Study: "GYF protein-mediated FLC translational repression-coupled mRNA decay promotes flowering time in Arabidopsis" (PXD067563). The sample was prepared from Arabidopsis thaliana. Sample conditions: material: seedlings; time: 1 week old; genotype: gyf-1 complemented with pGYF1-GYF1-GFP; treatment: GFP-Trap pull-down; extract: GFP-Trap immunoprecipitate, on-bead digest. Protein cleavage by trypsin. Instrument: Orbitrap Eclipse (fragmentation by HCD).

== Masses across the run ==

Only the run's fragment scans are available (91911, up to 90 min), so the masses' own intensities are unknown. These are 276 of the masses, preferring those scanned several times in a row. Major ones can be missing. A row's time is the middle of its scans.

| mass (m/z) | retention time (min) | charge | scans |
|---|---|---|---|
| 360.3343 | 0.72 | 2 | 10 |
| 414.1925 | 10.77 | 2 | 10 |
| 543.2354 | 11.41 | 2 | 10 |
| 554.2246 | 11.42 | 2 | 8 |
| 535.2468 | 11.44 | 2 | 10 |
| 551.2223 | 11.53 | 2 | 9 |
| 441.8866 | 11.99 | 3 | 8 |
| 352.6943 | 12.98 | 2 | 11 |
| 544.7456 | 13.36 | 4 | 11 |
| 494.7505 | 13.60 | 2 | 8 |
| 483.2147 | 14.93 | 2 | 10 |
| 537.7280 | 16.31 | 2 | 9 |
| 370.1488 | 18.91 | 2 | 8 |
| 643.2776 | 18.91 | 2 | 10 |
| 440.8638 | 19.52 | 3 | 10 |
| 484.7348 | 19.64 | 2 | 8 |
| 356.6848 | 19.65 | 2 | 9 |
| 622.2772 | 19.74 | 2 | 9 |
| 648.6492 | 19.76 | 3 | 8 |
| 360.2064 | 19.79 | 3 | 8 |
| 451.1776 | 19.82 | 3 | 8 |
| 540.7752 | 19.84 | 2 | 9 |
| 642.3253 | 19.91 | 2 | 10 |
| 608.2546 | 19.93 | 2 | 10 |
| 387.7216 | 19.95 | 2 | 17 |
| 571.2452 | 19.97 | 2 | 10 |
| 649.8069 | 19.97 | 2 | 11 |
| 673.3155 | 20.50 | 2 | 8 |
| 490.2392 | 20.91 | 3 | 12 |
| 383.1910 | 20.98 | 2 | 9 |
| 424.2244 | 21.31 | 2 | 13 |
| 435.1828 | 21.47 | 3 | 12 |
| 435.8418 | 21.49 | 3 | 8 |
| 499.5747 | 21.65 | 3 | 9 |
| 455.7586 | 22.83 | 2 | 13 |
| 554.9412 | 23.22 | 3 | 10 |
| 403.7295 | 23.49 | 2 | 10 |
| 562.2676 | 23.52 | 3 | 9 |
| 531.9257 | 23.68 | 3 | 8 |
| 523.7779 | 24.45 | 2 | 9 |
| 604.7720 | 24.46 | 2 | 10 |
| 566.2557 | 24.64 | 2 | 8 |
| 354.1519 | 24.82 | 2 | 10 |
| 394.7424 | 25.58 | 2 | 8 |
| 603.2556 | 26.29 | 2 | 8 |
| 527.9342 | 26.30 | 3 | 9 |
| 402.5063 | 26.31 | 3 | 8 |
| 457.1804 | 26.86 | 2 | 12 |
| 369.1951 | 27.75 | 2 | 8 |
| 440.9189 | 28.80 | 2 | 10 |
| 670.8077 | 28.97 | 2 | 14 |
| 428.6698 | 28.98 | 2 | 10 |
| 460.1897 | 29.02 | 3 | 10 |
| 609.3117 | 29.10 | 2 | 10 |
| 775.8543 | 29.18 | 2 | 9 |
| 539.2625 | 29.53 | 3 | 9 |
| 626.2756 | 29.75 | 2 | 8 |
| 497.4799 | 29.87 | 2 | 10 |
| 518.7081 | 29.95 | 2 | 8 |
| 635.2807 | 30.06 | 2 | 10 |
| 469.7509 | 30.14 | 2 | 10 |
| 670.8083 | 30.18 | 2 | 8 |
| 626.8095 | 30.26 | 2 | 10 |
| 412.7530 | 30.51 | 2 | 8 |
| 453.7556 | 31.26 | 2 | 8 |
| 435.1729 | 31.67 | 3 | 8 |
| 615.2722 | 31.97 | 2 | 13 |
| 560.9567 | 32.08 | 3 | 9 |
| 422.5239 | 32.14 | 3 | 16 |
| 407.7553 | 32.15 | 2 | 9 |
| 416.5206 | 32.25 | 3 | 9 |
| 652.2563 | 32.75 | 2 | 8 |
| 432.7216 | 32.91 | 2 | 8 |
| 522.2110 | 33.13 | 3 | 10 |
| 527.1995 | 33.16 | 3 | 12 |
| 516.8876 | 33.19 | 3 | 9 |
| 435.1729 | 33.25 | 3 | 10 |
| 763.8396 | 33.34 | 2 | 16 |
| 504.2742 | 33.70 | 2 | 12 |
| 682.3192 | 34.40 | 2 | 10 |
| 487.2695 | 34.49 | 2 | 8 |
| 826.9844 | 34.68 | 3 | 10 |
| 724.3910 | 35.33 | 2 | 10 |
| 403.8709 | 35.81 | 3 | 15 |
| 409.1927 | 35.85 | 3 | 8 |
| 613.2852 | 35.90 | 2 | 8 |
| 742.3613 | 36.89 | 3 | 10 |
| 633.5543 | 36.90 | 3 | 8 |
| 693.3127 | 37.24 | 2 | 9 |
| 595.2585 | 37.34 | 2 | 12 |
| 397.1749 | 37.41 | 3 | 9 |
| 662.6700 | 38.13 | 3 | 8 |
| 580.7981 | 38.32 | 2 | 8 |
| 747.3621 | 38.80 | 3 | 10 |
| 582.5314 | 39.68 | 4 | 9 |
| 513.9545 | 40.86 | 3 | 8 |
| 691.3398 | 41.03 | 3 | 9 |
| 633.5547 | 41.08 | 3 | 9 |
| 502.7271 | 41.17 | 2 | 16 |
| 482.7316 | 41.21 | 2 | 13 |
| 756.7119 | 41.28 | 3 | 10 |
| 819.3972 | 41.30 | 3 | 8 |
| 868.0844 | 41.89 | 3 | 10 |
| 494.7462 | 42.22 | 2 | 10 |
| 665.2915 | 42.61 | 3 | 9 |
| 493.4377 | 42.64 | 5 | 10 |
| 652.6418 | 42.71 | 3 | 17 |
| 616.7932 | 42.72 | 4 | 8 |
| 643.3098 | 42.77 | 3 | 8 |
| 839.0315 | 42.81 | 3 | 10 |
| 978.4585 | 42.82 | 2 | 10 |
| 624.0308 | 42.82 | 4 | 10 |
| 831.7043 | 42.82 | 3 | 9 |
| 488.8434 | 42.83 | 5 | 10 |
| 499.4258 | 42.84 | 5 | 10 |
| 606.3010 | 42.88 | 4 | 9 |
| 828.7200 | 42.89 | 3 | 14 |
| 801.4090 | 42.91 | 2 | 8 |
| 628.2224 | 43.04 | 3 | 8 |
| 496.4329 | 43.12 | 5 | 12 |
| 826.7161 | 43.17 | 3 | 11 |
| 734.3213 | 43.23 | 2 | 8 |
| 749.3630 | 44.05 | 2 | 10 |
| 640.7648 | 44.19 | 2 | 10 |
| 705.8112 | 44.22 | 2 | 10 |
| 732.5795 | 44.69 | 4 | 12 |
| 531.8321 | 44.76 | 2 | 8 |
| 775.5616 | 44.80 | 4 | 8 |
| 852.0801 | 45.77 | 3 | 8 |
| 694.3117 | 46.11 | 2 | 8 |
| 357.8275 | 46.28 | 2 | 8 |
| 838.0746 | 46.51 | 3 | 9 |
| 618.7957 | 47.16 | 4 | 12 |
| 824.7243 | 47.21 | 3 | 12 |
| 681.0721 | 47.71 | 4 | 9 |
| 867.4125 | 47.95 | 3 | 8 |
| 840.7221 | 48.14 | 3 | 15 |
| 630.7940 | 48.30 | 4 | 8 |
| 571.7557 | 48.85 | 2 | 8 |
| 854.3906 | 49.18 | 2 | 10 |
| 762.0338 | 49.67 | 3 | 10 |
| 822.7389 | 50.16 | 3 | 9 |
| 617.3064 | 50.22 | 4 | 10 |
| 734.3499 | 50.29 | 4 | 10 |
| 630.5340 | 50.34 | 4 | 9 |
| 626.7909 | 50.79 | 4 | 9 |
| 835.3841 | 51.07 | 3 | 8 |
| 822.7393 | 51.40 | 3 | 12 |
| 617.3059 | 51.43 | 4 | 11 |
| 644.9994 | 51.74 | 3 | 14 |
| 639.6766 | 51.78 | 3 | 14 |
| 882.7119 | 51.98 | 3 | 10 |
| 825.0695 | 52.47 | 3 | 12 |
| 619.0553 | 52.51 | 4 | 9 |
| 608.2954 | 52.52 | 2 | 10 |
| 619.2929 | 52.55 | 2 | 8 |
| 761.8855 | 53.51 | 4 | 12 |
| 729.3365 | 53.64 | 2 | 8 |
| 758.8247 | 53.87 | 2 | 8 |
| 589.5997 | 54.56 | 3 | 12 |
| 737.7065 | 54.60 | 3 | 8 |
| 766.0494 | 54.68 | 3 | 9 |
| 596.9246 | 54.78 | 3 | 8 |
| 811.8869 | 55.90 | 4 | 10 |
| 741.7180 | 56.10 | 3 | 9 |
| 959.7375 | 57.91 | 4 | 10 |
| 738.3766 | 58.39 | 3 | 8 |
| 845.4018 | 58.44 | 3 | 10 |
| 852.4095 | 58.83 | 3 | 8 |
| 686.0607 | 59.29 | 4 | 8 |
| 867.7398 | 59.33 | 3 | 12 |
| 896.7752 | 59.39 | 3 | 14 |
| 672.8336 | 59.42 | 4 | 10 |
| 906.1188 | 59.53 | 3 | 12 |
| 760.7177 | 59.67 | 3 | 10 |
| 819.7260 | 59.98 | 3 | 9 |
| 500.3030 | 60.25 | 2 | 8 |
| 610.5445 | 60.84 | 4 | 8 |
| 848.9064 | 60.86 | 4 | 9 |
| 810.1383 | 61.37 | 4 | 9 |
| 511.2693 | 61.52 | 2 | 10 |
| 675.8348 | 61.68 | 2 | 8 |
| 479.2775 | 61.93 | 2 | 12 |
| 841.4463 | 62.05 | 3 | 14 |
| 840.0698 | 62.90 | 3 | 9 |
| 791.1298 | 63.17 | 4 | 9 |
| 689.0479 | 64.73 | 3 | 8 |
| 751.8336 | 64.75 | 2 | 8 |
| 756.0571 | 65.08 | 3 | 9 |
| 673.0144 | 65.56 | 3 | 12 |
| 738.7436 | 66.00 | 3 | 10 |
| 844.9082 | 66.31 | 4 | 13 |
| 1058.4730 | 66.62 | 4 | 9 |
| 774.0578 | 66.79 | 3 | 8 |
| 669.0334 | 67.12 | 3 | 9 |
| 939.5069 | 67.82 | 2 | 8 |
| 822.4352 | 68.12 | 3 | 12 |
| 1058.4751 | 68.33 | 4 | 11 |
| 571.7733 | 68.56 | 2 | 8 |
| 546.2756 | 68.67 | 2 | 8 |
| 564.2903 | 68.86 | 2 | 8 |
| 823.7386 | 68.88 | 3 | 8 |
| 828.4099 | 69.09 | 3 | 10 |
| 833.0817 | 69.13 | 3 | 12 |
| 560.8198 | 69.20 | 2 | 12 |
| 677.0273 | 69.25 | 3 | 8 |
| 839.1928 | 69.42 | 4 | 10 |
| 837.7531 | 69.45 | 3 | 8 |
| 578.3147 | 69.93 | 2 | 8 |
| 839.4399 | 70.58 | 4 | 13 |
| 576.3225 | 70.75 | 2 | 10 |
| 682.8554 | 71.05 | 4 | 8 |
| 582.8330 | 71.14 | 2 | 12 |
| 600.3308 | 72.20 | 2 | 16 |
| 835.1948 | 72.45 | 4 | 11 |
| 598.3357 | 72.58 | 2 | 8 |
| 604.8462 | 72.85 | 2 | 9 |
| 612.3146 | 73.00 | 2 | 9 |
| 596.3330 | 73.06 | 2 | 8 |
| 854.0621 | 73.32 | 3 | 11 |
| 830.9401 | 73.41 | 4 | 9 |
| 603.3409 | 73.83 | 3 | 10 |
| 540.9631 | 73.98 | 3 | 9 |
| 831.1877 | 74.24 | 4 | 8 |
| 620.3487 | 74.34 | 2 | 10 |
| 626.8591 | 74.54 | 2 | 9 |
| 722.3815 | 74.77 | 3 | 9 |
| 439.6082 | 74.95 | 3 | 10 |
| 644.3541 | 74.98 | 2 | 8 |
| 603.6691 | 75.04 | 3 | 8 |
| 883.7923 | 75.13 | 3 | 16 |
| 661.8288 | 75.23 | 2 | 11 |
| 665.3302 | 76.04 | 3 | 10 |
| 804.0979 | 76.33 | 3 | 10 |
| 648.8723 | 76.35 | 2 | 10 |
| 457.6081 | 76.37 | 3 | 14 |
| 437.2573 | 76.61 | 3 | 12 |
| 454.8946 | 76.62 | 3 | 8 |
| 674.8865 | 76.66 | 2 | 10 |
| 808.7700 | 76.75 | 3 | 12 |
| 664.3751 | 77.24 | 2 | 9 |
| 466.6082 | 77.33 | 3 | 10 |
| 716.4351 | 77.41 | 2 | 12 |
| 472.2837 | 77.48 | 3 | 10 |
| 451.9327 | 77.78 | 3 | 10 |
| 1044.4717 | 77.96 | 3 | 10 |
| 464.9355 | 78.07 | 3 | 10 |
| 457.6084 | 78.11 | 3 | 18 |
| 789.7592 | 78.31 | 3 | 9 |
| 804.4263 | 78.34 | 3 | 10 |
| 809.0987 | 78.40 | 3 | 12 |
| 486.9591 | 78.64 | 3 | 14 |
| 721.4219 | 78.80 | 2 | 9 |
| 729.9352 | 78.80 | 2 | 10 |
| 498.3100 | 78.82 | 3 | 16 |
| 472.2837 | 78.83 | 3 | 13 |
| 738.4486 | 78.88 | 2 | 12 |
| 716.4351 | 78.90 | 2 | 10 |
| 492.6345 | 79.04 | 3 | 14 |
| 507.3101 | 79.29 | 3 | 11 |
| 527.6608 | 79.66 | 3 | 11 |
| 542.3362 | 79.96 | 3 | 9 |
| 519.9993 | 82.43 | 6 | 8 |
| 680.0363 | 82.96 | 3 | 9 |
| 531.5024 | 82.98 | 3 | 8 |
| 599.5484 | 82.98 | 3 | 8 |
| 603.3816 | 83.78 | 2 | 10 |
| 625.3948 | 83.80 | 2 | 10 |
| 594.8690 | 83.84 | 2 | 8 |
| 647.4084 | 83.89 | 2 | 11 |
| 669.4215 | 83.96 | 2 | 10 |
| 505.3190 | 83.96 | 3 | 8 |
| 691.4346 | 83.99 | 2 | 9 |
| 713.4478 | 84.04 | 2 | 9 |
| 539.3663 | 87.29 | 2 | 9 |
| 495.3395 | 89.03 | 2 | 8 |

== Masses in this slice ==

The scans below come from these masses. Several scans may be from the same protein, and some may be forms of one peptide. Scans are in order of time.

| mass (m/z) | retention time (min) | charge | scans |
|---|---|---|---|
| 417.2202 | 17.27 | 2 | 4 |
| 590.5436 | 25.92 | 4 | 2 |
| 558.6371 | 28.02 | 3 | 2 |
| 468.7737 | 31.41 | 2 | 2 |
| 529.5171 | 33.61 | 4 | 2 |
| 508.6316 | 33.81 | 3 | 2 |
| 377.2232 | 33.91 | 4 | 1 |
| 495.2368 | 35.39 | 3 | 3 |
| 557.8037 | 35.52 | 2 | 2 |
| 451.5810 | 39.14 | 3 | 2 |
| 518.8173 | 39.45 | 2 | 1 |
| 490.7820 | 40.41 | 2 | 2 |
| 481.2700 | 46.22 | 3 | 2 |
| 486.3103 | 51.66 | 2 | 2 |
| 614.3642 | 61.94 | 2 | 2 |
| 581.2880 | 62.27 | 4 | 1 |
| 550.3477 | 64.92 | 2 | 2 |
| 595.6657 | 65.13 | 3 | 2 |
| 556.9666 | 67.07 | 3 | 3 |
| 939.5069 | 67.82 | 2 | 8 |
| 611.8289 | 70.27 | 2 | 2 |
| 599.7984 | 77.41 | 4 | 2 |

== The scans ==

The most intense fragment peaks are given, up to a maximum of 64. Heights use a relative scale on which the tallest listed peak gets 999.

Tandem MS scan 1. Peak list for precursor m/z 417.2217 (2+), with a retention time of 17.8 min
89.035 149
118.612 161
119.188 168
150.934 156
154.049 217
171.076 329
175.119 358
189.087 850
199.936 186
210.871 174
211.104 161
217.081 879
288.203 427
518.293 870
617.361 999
Rank 1: SEVTELR [favoured]
Protein: Keratin, type I cytoskeletal 16 (KRT16, P08779, Homo sapiens) (or a close relative), a common contaminant, if the peptide is right
Fragment assignments: 175.119 y1, 288.203 y2, 518.293 y4, 617.361 y5, 217.081 b2, 189.087 a2

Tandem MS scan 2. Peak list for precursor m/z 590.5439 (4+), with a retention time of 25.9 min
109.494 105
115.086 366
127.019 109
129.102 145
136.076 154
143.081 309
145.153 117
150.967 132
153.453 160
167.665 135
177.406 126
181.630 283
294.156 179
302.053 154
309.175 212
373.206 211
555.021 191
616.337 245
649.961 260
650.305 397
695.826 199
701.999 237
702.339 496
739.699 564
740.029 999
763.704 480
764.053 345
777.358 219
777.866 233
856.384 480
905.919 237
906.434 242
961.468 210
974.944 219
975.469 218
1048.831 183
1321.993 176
Rank 1: AALGVHVSAYGEDKTEDSRPEK [probable]
Protein: Asparagine synthetase [glutamine-hydrolyzing] 3 (ASN3, Q9LFU1)
Fragment assignments: 373.206 y3, 616.337 y5, 961.468 y8, 695.826 y12(2+), 777.358 y13(2+), 856.384 y15(2+), 905.919 y16(2+), 649.961 y17(3+), 701.999 y19(3+), 739.699 y20(3+), 555.021 y20(4+), 143.081 b2, 129.102 y1-18, 115.086 a2, 294.156 int. GVH, 136.076 immonium Y, 702.339 y19(3+) M+1, 740.029 y20(3+) M+1, 777.866 y13(2+) M+1

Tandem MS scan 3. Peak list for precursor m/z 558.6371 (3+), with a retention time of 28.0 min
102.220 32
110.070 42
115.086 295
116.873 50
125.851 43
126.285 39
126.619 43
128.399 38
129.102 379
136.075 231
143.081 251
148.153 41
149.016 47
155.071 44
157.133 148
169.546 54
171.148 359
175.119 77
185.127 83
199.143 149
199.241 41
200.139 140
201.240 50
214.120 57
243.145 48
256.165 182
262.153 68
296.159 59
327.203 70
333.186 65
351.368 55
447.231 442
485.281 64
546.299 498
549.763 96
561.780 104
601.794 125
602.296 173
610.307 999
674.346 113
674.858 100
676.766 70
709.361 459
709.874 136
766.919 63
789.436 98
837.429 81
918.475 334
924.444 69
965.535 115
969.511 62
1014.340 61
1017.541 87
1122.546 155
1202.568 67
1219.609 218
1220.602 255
Rank 1: AALAKPPTSQYVNASR [secure]
Protein: Elongation factor 1-delta 1 (At1g30230, P48006)
Fragment assignments: 175.119 y1, 262.153 y2, 333.186 y3, 447.231 y4, 546.299 y5, 709.361 y6, 837.429 y7, 924.444 y8, 1122.546 y10, 561.780 y10(2+), 1219.609 y11, 610.307 y11(2+), 674.346 y12(2+), 709.874 y13(2+), 143.081 b2, 256.165 b3, 327.203 b4, 965.535 b10, 1202.568 y11-17, 601.794 y11-17(2+), 115.086 a2, 157.133 int. AL-28, 185.127 int. AL, 200.139 int. AK, 214.120 int. VN, 296.159 int. PPT, 136.075 immonium Y, 602.296 y11-17(2+) M+1, 1220.602 y11 M+1

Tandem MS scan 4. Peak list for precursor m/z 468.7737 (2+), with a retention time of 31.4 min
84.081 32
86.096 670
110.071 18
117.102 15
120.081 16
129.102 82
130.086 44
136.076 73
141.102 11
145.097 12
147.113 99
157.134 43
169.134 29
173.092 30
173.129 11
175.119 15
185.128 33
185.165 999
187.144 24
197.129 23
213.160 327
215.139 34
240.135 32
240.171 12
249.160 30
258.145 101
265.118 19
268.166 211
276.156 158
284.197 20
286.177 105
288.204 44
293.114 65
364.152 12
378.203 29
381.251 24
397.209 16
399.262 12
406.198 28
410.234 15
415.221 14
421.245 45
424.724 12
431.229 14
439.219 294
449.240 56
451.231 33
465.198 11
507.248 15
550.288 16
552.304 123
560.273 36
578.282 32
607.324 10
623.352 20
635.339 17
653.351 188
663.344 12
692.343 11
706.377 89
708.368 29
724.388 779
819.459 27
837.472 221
Rank 1: VLATLYEK [secure]
Protein: Glutathione S-transferase F8, chloroplastic (GSTF8, Q96266)
Fragment assignments: 147.113 y1, 276.156 y2, 439.219 y3, 552.304 y4, 653.351 y5, 724.388 y6, 837.472 y7, 213.160 b2, 284.197 b3, 129.102 y1-18, 130.086 y1-17, 258.145 y2-18, 635.339 y5-18, 706.377 y6-18, 819.459 y7-18, 410.234 y7-18(2+), 185.165 a2, 145.097 int. AT-28, 157.134 int. LA-28, 173.092 int. AT, 185.128 int. LA, 187.144 int. TL-28, 197.129 int. TL-18, 215.139 int. TL, 265.118 int. YE-28, 268.166 int. LAT-18, 286.177 int. LAT, 293.114 int. YE, 378.203 int. TLY, 399.262 int. LATL, 406.198 int. LYE, 449.240 int. ATLY, 507.248 int. TLYE, 84.081 immonium K-17, 86.096 immonium L/I, 136.076 immonium Y

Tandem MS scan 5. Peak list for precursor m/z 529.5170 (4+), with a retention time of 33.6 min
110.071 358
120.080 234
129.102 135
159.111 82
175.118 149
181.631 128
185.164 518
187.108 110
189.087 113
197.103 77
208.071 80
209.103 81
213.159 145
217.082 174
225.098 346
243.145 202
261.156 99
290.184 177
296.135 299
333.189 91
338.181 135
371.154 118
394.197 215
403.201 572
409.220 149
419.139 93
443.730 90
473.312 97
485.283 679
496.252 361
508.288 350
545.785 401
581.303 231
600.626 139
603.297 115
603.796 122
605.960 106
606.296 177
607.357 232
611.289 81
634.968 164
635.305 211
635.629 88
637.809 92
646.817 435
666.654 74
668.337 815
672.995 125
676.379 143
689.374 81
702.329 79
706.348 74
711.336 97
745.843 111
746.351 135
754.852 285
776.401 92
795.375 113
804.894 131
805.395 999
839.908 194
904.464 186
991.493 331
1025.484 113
Rank 1: VLSHAVSESDVSVHSTFASR [secure]
Protein: Glutamate decarboxylase 1 (GAD1, Q42521)
Fragment assignments: 175.118 y1, 333.189 y3, 581.303 y5, 668.337 y6, 805.395 y7, 403.201 y7(2+), 904.464 y8, 991.493 y9, 496.252 y9(2+), 545.785 y10(2+), 603.297 y11(2+), 646.817 y12(2+), 711.336 y13(2+), 754.852 y14(2+), 839.908 y16(2+), 605.960 y17(3+), 634.968 y18(3+), 213.159 b2, 508.288 b5, 607.357 b6, 1025.484 b10, 606.296 b12(2+), 394.197 y7-18(2+), 443.730 y8-18(2+), 637.809 y12-18(2+), 702.329 y13-18(2+), 745.843 y14-18(2+), 795.375 y15-18(2+), 676.379 b7-18, 185.164 a2, 159.111 int. VS-28, 187.108 int. VS, 189.087 int. ST, 197.103 int. SH-28, 209.103 int. HA, 217.082 int. SE, 225.098 int. SH, 296.135 int. SHA, 338.181 int. LSH, 409.220 int. LSHA, 419.139 int. SESD, 110.071 immonium H, 120.080 immonium F, 603.796 y11(2+) M+1, 635.305 y18(3+) M+1, 746.351 y14-18(2+) M+1

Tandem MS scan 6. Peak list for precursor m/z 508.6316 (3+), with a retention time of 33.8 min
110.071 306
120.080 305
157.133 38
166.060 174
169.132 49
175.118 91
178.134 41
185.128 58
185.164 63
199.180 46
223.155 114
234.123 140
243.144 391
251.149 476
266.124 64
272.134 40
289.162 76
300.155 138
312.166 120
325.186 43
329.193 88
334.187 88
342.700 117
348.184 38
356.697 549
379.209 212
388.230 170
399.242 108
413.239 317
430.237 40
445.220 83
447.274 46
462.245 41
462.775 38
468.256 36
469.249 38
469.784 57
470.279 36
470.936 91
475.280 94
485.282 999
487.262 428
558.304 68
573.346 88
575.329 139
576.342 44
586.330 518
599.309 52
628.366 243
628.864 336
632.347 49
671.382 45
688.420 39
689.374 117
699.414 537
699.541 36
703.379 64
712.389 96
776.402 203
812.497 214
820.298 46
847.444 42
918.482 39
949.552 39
Rank 1: LHQPVHLLVGTPGR [secure]
Protein: DEAD-box ATP-dependent RNA helicase 12 (RH12, Q9M2E0)
Fragment assignments: 175.118 y1, 329.193 y3, 430.237 y4, 487.262 y5, 586.330 y6, 699.414 y7, 812.497 y8, 949.552 y9, 475.280 y9(2+), 573.346 y11(2+), 470.936 y13(3+), 251.149 b2, 379.209 b3, 575.329 b5, 712.389 b6, 356.697 b6(2+), 413.239 b7(2+), 469.784 b8(2+), 312.166 y3-17, 469.249 y5-18, 628.366 y12-18(2+), 628.864 y12-17(2+), 558.304 b5-17, 348.184 b6-17(2+), 223.155 a2, 266.124 int. HQ, 325.186 int. QPV, 334.187 int. PVH, 447.274 int. PVHL, 462.245 int. HQPV, 110.071 immonium H

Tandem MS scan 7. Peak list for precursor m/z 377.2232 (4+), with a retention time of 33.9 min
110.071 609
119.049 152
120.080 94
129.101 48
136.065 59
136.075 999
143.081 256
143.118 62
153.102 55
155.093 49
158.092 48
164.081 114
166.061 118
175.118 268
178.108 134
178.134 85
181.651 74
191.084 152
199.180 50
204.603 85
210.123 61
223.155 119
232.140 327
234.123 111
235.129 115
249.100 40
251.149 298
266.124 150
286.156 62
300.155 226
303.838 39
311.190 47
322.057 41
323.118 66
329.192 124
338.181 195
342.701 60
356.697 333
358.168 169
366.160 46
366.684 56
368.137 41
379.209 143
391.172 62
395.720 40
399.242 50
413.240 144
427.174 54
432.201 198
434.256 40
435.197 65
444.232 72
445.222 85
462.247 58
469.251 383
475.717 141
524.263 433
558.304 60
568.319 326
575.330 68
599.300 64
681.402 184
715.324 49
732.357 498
Relative to scan 6, the neutral mass is about 18.01 Da lighter. Recurring here: scan 6's b2, b3, b5, b6(2+), b7(2+), y1 and y3. Shifted by that mass: that scan's y5 to 469.251, y6 to 568.319, y7 to 681.402.
Rank 1: LHQPVHLLVGT[-18.0106]PGR [probable]
Protein: DEAD-box ATP-dependent RNA helicase 12 (RH12, Q9M2E0)
Fragment assignments: 175.118 y1, 232.140 y2, 329.192 y3, 469.251 y5, 235.129 y5(2+), 568.319 y6, 681.402 y7, 311.190 y9(3+), 251.149 b2, 379.209 b3, 575.330 b5, 356.697 b6(2+), 413.240 b7(2+), 158.092 y1-17, 558.304 b5-17, 223.155 a2, 462.247 int. HQPV, 110.071 immonium H

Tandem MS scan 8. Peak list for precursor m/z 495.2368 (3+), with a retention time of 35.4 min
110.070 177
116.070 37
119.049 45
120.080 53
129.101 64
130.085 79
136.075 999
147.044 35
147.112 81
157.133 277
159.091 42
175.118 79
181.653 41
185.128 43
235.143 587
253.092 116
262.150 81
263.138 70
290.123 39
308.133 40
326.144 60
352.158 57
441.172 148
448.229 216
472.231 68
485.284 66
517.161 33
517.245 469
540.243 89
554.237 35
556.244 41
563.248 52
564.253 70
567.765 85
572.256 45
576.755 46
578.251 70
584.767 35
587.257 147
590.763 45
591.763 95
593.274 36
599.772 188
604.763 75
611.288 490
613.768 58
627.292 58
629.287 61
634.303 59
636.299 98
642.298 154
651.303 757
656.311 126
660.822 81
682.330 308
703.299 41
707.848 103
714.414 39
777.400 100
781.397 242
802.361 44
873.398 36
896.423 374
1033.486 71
Rank 1: YVSTHDVAYWSR [secure]
Protein: Probable alpha,alpha-trehalose-phosphate synthase [UDP-forming] 7 (TPS7, Q9LMI0)
Fragment assignments: 175.118 y1, 262.150 y2, 448.229 y3, 611.288 y4, 682.330 y5, 781.397 y6, 896.423 y7, 1033.486 y8, 517.245 y8(2+), 567.765 y9(2+), 660.822 y11(2+), 263.138 b2, 703.299 b6, 352.158 b6(2+), 802.361 b7, 873.398 b8, 593.274 y4-18, 235.143 a2, 253.092 int. HD, 308.133 int. STH-18, 326.144 int. STH, 441.172 int. STHD, 110.070 immonium H, 136.075 immonium Y, 159.091 immonium W

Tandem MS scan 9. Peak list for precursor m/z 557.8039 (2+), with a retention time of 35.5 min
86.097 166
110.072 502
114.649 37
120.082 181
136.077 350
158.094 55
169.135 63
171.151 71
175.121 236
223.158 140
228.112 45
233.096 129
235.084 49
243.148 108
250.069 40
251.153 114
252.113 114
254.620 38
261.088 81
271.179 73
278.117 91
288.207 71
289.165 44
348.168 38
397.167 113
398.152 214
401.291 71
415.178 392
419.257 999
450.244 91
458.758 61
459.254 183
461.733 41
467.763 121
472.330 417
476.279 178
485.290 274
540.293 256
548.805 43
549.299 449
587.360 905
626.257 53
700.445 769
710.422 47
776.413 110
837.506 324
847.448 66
Rank 1: YNHIDALLR [secure]
Protein: Elongation factor 1-delta 1 (At1g30230, P48006)
Fragment assignments: 175.121 y1, 288.207 y2, 401.291 y3, 472.330 y4, 587.360 y5, 700.445 y6, 837.506 y7, 419.257 y7(2+), 476.279 y8(2+), 278.117 b2, 415.178 b3, 158.094 y1-17, 271.179 y2-17, 467.763 y8-17(2+), 261.088 b2-17, 397.167 b3-18, 398.152 b3-17, 548.805 parent-18(2+), 549.299 parent-17(2+), 223.158 int. HI-28, 251.153 int. HI, 252.113 int. NH, 86.097 immonium L/I, 110.072 immonium H, 136.077 immonium Y

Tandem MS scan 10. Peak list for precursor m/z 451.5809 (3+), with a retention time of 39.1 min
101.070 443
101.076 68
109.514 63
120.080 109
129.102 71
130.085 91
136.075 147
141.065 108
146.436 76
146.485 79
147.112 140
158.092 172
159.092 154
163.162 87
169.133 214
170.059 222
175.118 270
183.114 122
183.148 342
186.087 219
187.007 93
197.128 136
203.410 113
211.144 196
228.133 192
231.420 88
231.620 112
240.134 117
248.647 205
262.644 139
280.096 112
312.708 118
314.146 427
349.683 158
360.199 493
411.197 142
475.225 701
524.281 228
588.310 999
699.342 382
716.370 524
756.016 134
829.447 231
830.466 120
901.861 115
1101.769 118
Rank 1: NAQPILQIDNAR [secure]
Protein: Keratin, type I cytoskeletal 16 (KRT16, P08779, Homo sapiens) (or a close relative), a common contaminant
Fragment assignments: 175.118 y1, 360.199 y3, 475.225 y4, 588.310 y5, 716.370 y6, 829.447 y7, 186.087 b2, 314.146 b3, 411.197 b4, 524.281 b5, 699.342 y6-17, 349.683 y6-18(2+), 158.092 a2, 183.148 int. PI-28, 211.144 int. PI, 101.070 immonium Q

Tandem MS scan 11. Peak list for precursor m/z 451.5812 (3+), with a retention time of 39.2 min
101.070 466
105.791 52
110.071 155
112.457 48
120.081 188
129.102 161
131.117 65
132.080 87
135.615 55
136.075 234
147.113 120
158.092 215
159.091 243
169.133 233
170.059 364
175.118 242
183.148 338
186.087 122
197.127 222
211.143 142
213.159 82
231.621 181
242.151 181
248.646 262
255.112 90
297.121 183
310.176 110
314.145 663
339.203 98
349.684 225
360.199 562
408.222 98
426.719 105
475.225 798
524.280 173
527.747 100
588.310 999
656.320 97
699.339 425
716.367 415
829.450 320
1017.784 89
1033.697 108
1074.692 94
Same precursor as scan 10 and at about the same time. Shared peaks include that scan's b3, b5, y1, y3, y4, y5, y6 and y7.
Rank 1: NAQPILQIDNAR [secure]
Protein: Keratin, type I cytoskeletal 16 (KRT16, P08779, Homo sapiens) (or a close relative), a common contaminant
Fragment assignments: 175.118 y1, 360.199 y3, 475.225 y4, 588.310 y5, 716.367 y6, 829.450 y7, 186.087 b2, 314.145 b3, 524.280 b5, 699.339 y6-17, 349.684 y6-18(2+), 297.121 b3-17, 158.092 a2, 183.148 int. PI-28, 211.143 int. PI, 242.151 int. LQ, 339.203 int. QPI, 101.070 immonium Q

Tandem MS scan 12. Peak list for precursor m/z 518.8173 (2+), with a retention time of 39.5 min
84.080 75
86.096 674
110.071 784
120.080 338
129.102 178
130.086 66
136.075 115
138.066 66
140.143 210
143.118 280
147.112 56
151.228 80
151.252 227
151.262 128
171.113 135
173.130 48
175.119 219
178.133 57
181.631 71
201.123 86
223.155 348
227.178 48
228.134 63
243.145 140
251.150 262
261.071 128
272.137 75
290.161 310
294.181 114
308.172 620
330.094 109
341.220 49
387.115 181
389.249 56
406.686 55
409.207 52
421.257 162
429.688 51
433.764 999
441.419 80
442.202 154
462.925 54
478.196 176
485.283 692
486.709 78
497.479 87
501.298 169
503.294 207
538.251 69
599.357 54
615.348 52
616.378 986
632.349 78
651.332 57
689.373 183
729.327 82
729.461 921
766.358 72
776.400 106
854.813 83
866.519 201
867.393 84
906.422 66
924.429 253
Rank 1: GIHIINLTR [secure]
Protein: Small ribosomal subunit protein uS2c (rps2, P56797)
Fragment assignments: 175.119 y1, 389.249 y3, 503.294 y4, 616.378 y5, 729.461 y6, 866.519 y7, 433.764 y7(2+), 171.113 b2, 308.172 b3, 421.257 b4, 485.283 y4-18, 243.145 y4-18(2+), 290.161 b3-18, 143.118 a2, 223.155 int. IH-28, 228.134 int. IN, 251.150 int. IH, 341.220 int. IIN, 86.096 immonium L/I, 110.071 immonium H

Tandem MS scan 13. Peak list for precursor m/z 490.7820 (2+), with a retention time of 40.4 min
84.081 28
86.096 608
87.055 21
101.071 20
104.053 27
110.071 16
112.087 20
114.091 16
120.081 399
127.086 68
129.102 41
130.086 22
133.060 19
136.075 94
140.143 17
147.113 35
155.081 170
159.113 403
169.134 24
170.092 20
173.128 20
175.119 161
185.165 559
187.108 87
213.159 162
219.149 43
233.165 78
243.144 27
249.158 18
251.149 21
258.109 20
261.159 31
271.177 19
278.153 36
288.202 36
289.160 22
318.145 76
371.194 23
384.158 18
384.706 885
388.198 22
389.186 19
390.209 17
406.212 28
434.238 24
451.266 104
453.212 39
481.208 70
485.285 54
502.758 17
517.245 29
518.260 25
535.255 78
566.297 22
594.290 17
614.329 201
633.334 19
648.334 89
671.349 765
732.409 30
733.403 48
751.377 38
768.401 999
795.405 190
Rank 1: IVPGYYLR [secure]
Protein: Pullulanase 1, chloroplastic (PU1, Q8GTR4)
Fragment assignments: 175.119 y1, 288.202 y2, 451.266 y3, 614.329 y4, 671.349 y5, 768.401 y6, 384.706 y6(2+), 434.238 y7(2+), 213.159 b2, 271.177 y2-17, 751.377 y6-17, 185.165 a2, 127.086 int. PG-28, 155.081 int. PG, 318.145 int. PGY, 384.158 int. GYY, 481.208 int. PGYY, 594.290 int. PGYYL, 86.096 immonium L/I, 112.087 immonium R-17, 136.075 immonium Y

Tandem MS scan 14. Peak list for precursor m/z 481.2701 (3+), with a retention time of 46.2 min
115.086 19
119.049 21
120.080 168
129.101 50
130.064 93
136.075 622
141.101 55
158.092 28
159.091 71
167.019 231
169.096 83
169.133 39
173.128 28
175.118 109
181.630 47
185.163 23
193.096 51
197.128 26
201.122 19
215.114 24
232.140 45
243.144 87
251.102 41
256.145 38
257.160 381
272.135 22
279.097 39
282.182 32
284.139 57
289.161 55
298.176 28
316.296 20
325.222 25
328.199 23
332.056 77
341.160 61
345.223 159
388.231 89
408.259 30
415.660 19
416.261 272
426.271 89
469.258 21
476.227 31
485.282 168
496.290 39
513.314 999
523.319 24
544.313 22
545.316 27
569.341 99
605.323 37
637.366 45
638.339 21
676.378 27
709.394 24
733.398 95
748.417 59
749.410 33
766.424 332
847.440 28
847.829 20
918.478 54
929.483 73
Rank 1: KPVTPWGYPALGR [secure]
Protein: Large ribosomal subunit protein uL2cz/uL2cy (rpl2-A, P56791)
Fragment assignments: 175.118 y1, 232.140 y2, 345.223 y3, 416.261 y4, 513.314 y5, 257.160 y5(2+), 676.378 y6, 733.398 y7, 325.222 b3, 426.271 b4, 523.319 b5, 709.394 b6, 766.424 b7, 929.483 b8, 158.092 y1-17, 215.114 y2-17, 328.199 y3-17, 496.290 y5-17, 408.259 b4-18, 748.417 b7-18, 141.101 int. PA-28, 169.096 int. PA, 169.133 int. PV-28, 173.128 int. VT-28, 197.128 int. PV, 201.122 int. VT, 256.145 int. PW-28, 282.182 int. PAL, 284.139 int. PW, 298.176 int. PVT, 341.160 int. PWG, 136.075 immonium Y, 159.091 immonium W

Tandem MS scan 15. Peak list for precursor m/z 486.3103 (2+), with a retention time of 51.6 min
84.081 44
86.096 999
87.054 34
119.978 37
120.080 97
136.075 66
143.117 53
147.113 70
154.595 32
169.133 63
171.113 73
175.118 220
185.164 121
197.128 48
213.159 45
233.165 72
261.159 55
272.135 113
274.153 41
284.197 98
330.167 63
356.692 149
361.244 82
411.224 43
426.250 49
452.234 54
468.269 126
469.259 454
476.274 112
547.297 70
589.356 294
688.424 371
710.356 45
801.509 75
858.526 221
Rank 1: LGIVIDTIK [secure]
Protein: Ribosomal L18p/L5e family protein (C24_LOCUS13284, A0A5S9XEB4)
Fragment assignments: 147.113 y1, 361.244 y3, 476.274 y4, 589.356 y5, 688.424 y6, 801.509 y7, 858.526 y8, 171.113 b2, 284.197 b3, 143.117 a2, 185.164 int. IV-28, 213.159 int. IV, 330.167 int. IDT, 84.081 immonium K-17, 86.096 immonium L/I

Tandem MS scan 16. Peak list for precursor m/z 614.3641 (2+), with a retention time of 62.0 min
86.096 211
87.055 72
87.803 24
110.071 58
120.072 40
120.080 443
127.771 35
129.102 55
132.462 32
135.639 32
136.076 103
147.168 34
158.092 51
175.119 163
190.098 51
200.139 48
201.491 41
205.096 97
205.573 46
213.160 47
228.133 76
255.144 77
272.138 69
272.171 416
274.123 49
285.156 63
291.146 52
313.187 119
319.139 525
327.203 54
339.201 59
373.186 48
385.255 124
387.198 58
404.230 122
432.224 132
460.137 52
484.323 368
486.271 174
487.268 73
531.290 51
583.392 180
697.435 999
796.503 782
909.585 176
Rank 1: FGNLVNVVIPR [secure]
Protein: Splicing factor U2af large subunit B (U2AF65B, Q8L716)
Fragment assignments: 175.119 y1, 272.171 y2, 385.255 y3, 484.323 y4, 583.392 y5, 697.435 y6, 796.503 y7, 909.585 y8, 205.096 b2, 319.139 b3, 432.224 b4, 531.290 b5, 158.092 y1-17, 255.144 y2-17, 291.146 a3, 404.230 a4, 200.139 int. NL-28, 213.160 int. LV, 228.133 int. NL, 285.156 int. GNL, 313.187 int. VNV, 327.203 int. NLV, 86.096 immonium L/I, 87.055 immonium N, 120.080 immonium F

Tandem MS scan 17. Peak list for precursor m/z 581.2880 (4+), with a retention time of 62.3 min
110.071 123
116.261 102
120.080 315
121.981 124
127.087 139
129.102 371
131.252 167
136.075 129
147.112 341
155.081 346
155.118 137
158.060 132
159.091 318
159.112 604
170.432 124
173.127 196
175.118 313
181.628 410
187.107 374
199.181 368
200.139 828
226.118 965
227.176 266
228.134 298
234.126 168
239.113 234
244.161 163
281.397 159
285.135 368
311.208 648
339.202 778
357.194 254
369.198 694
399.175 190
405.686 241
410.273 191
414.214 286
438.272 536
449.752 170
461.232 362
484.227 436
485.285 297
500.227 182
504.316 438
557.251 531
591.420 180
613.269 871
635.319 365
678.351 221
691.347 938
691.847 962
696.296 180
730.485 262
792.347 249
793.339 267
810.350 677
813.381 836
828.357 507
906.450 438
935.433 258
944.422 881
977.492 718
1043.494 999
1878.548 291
Rank 1: FHNTGPSSIPGAIVMSIEDGHR [secure]
Protein: Pullulanase 1, chloroplastic (PU1, Q8GTR4)
Fragment assignments: 175.118 y1, 369.198 y3, 484.227 y4, 613.269 y5, 813.381 y7, 944.422 y8, 1043.494 y9, 691.347 y13(2+), 461.232 y13(3+), 285.135 b2, 399.175 b3, 500.227 b4, 557.251 b5, 828.357 b8, 810.350 b8-18, 405.686 b8-18(2+), 127.087 int. GP-28, 155.081 int. GP, 226.118 int. PGA, 339.202 int. IPGA, 438.272 int. PGAIV, 110.071 immonium H, 120.080 immonium F, 691.847 y13(2+) M+1

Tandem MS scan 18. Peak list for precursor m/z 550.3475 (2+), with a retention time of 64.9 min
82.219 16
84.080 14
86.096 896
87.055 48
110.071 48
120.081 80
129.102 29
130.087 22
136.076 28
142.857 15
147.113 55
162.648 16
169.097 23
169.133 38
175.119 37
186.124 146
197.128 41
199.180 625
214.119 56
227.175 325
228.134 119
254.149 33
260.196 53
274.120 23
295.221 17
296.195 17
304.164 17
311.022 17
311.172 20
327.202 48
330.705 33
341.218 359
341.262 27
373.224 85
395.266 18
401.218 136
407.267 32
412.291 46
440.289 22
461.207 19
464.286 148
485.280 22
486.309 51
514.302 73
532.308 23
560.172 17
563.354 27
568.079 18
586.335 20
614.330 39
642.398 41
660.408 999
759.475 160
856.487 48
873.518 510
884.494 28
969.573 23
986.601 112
Rank 1: ILNVPVGFLK [secure]
Protein: GMP synthase [glutamine-hydrolyzing] (At1g63660, Q9CAD1)
Fragment assignments: 147.113 y1, 260.196 y2, 407.267 y3, 464.286 y4, 563.354 y5, 660.408 y6, 330.705 y6(2+), 759.475 y7, 873.518 y8, 986.601 y9, 227.175 b2, 341.218 b3, 440.289 b4, 129.102 y1-18, 130.087 y1-17, 856.487 y8-17, 969.573 y9-17, 199.180 a2, 412.291 a4, 169.133 int. VP-28, 186.124 int. NV-28, 197.128 int. VP, 214.119 int. NV, 228.134 int. LN, 254.149 int. PVG, 296.195 int. VPV, 304.164 int. VGF, 311.172 int. NVP, 327.202 int. LNV, 401.218 int. PVGF, 514.302 int. PVGFL, 84.080 immonium K-17, 86.096 immonium L/I, 87.055 immonium N, 120.081 immonium F

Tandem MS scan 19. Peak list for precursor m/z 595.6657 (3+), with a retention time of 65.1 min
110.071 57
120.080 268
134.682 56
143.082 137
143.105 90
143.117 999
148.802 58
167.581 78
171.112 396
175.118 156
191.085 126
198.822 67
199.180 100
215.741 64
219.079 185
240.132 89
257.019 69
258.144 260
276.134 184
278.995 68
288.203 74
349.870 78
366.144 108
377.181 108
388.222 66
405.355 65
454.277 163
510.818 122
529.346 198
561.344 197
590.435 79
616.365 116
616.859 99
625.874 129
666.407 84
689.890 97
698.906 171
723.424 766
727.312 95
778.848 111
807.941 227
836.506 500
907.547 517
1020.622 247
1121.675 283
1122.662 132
Rank 1: AVSMFQTLAIGHGAILR [secure]
Protein: Probable sarcosine oxidase (At2g24580, Q9SJA7)
Fragment assignments: 175.118 y1, 288.203 y2, 529.346 y5, 666.407 y6, 723.424 y7, 836.506 y8, 907.547 y9, 454.277 y9(2+), 1020.622 y10, 510.818 y10(2+), 1121.675 y11, 561.344 y11(2+), 698.906 y13(2+), 807.941 y15(2+), 171.112 b2, 258.144 b3, 616.365 y12-18(2+), 616.859 y12-17(2+), 240.132 b3-18, 143.117 a2, 191.085 int. SM-28, 219.079 int. SM, 276.134 int. FQ, 377.181 int. FQT, 110.071 immonium H, 120.080 immonium F

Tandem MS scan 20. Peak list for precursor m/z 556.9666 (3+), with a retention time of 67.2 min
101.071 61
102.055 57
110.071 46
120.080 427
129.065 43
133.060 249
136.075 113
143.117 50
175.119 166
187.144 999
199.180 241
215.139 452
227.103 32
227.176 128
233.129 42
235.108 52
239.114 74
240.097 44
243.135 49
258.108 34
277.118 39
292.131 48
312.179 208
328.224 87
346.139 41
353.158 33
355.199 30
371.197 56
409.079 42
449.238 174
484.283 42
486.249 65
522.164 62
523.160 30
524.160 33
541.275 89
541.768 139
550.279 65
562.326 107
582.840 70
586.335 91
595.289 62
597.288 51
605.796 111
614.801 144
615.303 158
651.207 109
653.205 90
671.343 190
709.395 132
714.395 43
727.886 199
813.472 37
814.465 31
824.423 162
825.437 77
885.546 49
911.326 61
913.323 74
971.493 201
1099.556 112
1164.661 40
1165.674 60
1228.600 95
Rank 1: TLLLEQFDFLHHR [secure]
Protein: Probable sarcosine oxidase (At2g24580, Q9SJA7)
Fragment assignments: 175.119 y1, 312.179 y2, 449.238 y3, 562.326 y4, 709.395 y5, 355.199 y5(2+), 824.423 y6, 971.493 y7, 486.249 y7(2+), 1099.556 y8, 550.279 y8(2+), 1228.600 y9, 614.801 y9(2+), 671.343 y10(2+), 727.886 y11(2+), 215.139 b2, 328.224 b3, 541.275 y8-18(2+), 541.768 y8-17(2+), 605.796 y9-18(2+), 187.144 a2, 199.180 int. LL-28, 227.176 int. LL, 240.097 int. EQ-18, 243.135 int. LE, 258.108 int. EQ, 371.197 int. LEQ, 484.283 int. LLEQ, 101.071 immonium Q, 102.055 immonium E, 110.071 immonium H, 120.080 immonium F, 615.303 y9(2+) M+1

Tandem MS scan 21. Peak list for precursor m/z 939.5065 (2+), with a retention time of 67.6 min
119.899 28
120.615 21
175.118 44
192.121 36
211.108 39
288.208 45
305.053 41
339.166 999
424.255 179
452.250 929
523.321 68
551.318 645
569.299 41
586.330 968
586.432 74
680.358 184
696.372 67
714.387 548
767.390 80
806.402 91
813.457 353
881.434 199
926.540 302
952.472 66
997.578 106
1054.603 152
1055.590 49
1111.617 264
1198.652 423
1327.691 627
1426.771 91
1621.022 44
Rank 1: not identified

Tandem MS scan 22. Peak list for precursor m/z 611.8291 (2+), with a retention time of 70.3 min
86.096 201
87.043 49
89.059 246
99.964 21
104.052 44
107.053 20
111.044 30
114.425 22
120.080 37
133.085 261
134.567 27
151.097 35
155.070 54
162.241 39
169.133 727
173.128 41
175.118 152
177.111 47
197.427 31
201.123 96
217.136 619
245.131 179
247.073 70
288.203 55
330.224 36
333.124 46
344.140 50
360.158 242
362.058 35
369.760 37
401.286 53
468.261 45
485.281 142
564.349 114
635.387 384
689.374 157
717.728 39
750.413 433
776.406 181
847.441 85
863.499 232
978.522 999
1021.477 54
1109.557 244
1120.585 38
Rank 1: LMDLDAYLLR [secure]
Protein: Cyclin delta-3 (At2g23370, Q8RWU1)
Fragment assignments: 175.118 y1, 288.203 y2, 401.286 y3, 564.349 y4, 635.387 y5, 750.413 y6, 863.499 y7, 978.522 y8, 1109.557 y9, 245.131 b2, 360.158 b3, 217.136 a2, 247.073 int. MD, 86.096 immonium L/I, 104.052 immonium M

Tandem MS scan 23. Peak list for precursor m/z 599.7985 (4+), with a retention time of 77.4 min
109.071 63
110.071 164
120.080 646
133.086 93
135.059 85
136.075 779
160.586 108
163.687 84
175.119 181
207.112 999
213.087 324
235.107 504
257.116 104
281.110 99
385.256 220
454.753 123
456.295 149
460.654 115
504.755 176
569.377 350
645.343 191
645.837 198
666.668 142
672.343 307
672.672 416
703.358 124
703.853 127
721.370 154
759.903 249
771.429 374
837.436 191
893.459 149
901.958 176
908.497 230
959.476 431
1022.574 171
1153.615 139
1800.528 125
Rank 1: AYFPDEGVLDHMLHSDLAPLR [secure]
Protein: Probable phosphoribosylformylglycinamidine synthase, chloroplastic/mitochondrial (At1g74260, Q9M8D3)
Fragment assignments: 175.119 y1, 385.256 y3, 456.295 y4, 569.377 y5, 771.429 y7, 908.497 y8, 454.753 y8(2+), 645.343 y11(2+), 837.436 y15(2+), 901.958 y16(2+), 959.476 y17(2+), 672.343 y18(3+), 721.370 y19(3+), 235.107 b2, 893.459 y16-17(2+), 207.112 a2, 213.087 int. PD, 110.071 immonium H, 120.080 immonium F, 136.075 immonium Y, 672.672 y18(3+) M+1

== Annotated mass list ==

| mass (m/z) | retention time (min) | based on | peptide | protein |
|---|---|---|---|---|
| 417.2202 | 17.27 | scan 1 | SEVTELR (uncertain) | KRT16 of Homo sapiens (or a close relative), a contaminant, if the peptide is right |
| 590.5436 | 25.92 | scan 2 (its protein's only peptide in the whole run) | AALGVHVSAYGEDKTEDSRPEK | ASN3 (rests on one peptide) |
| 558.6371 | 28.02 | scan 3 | AALAKPPTSQYVNASR | At1g30230 |
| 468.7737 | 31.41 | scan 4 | VLATLYEK | GSTF8 |
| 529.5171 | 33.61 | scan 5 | VLSHAVSESDVSVHSTFASR | GAD1 |
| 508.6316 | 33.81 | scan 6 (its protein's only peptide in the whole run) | LHQPVHLLVGTPGR | RH12 (rests on one peptide) |
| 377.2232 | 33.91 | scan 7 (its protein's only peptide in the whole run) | LHQPVHLLVGT[-18.0106]PGR | RH12 (rests on one peptide) |
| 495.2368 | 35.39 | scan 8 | YVSTHDVAYWSR | TPS7 |
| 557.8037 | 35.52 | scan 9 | YNHIDALLR | At1g30230 |
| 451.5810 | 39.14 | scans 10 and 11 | NAQPILQIDNAR | KRT16 of Homo sapiens (or a close relative), a contaminant |
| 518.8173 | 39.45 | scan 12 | GIHIINLTR | rps2 |
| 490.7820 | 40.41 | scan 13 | IVPGYYLR | PU1 |
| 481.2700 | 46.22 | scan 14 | KPVTPWGYPALGR | rpl2-A |
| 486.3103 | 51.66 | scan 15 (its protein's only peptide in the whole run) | LGIVIDTIK | Ribosomal L18p/L5e family protein (A0A5S9XEB4) (rests on one peptide) |
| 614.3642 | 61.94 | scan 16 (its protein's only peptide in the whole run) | FGNLVNVVIPR | U2AF65B (rests on one peptide) |
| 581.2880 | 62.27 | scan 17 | FHNTGPSSIPGAIVMSIEDGHR | PU1 |
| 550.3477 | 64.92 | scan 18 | ILNVPVGFLK | GMP synthase [glutamine-hydrolyzing] (Q9CAD1) |
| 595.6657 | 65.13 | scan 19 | AVSMFQTLAIGHGAILR | At2g24580 |
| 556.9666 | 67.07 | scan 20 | TLLLEQFDFLHHR | At2g24580 |
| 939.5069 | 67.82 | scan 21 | no label | - |
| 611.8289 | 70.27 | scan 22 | LMDLDAYLLR | Cyclin delta-3 (Q8RWU1) |
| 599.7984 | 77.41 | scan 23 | AYFPDEGVLDHMLHSDLAPLR | At1g74260 |

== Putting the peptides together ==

- Scans 3 and 9: 2 peptides of Elongation factor 1-delta 1 (At1g30230, P48006). These scans cover residues 40-55 and 57-65 of its 231 residues.
- Scans 13 and 17: 2 peptides of Pullulanase 1, chloroplastic (PU1, Q8GTR4). These scans cover residues 499-506 and 864-885 of its 965 residues.
- Scans 19 and 20: 2 peptides of Probable sarcosine oxidase (At2g24580, Q9SJA7). These scans cover residues 34-46 and 156-172 of its 416 residues.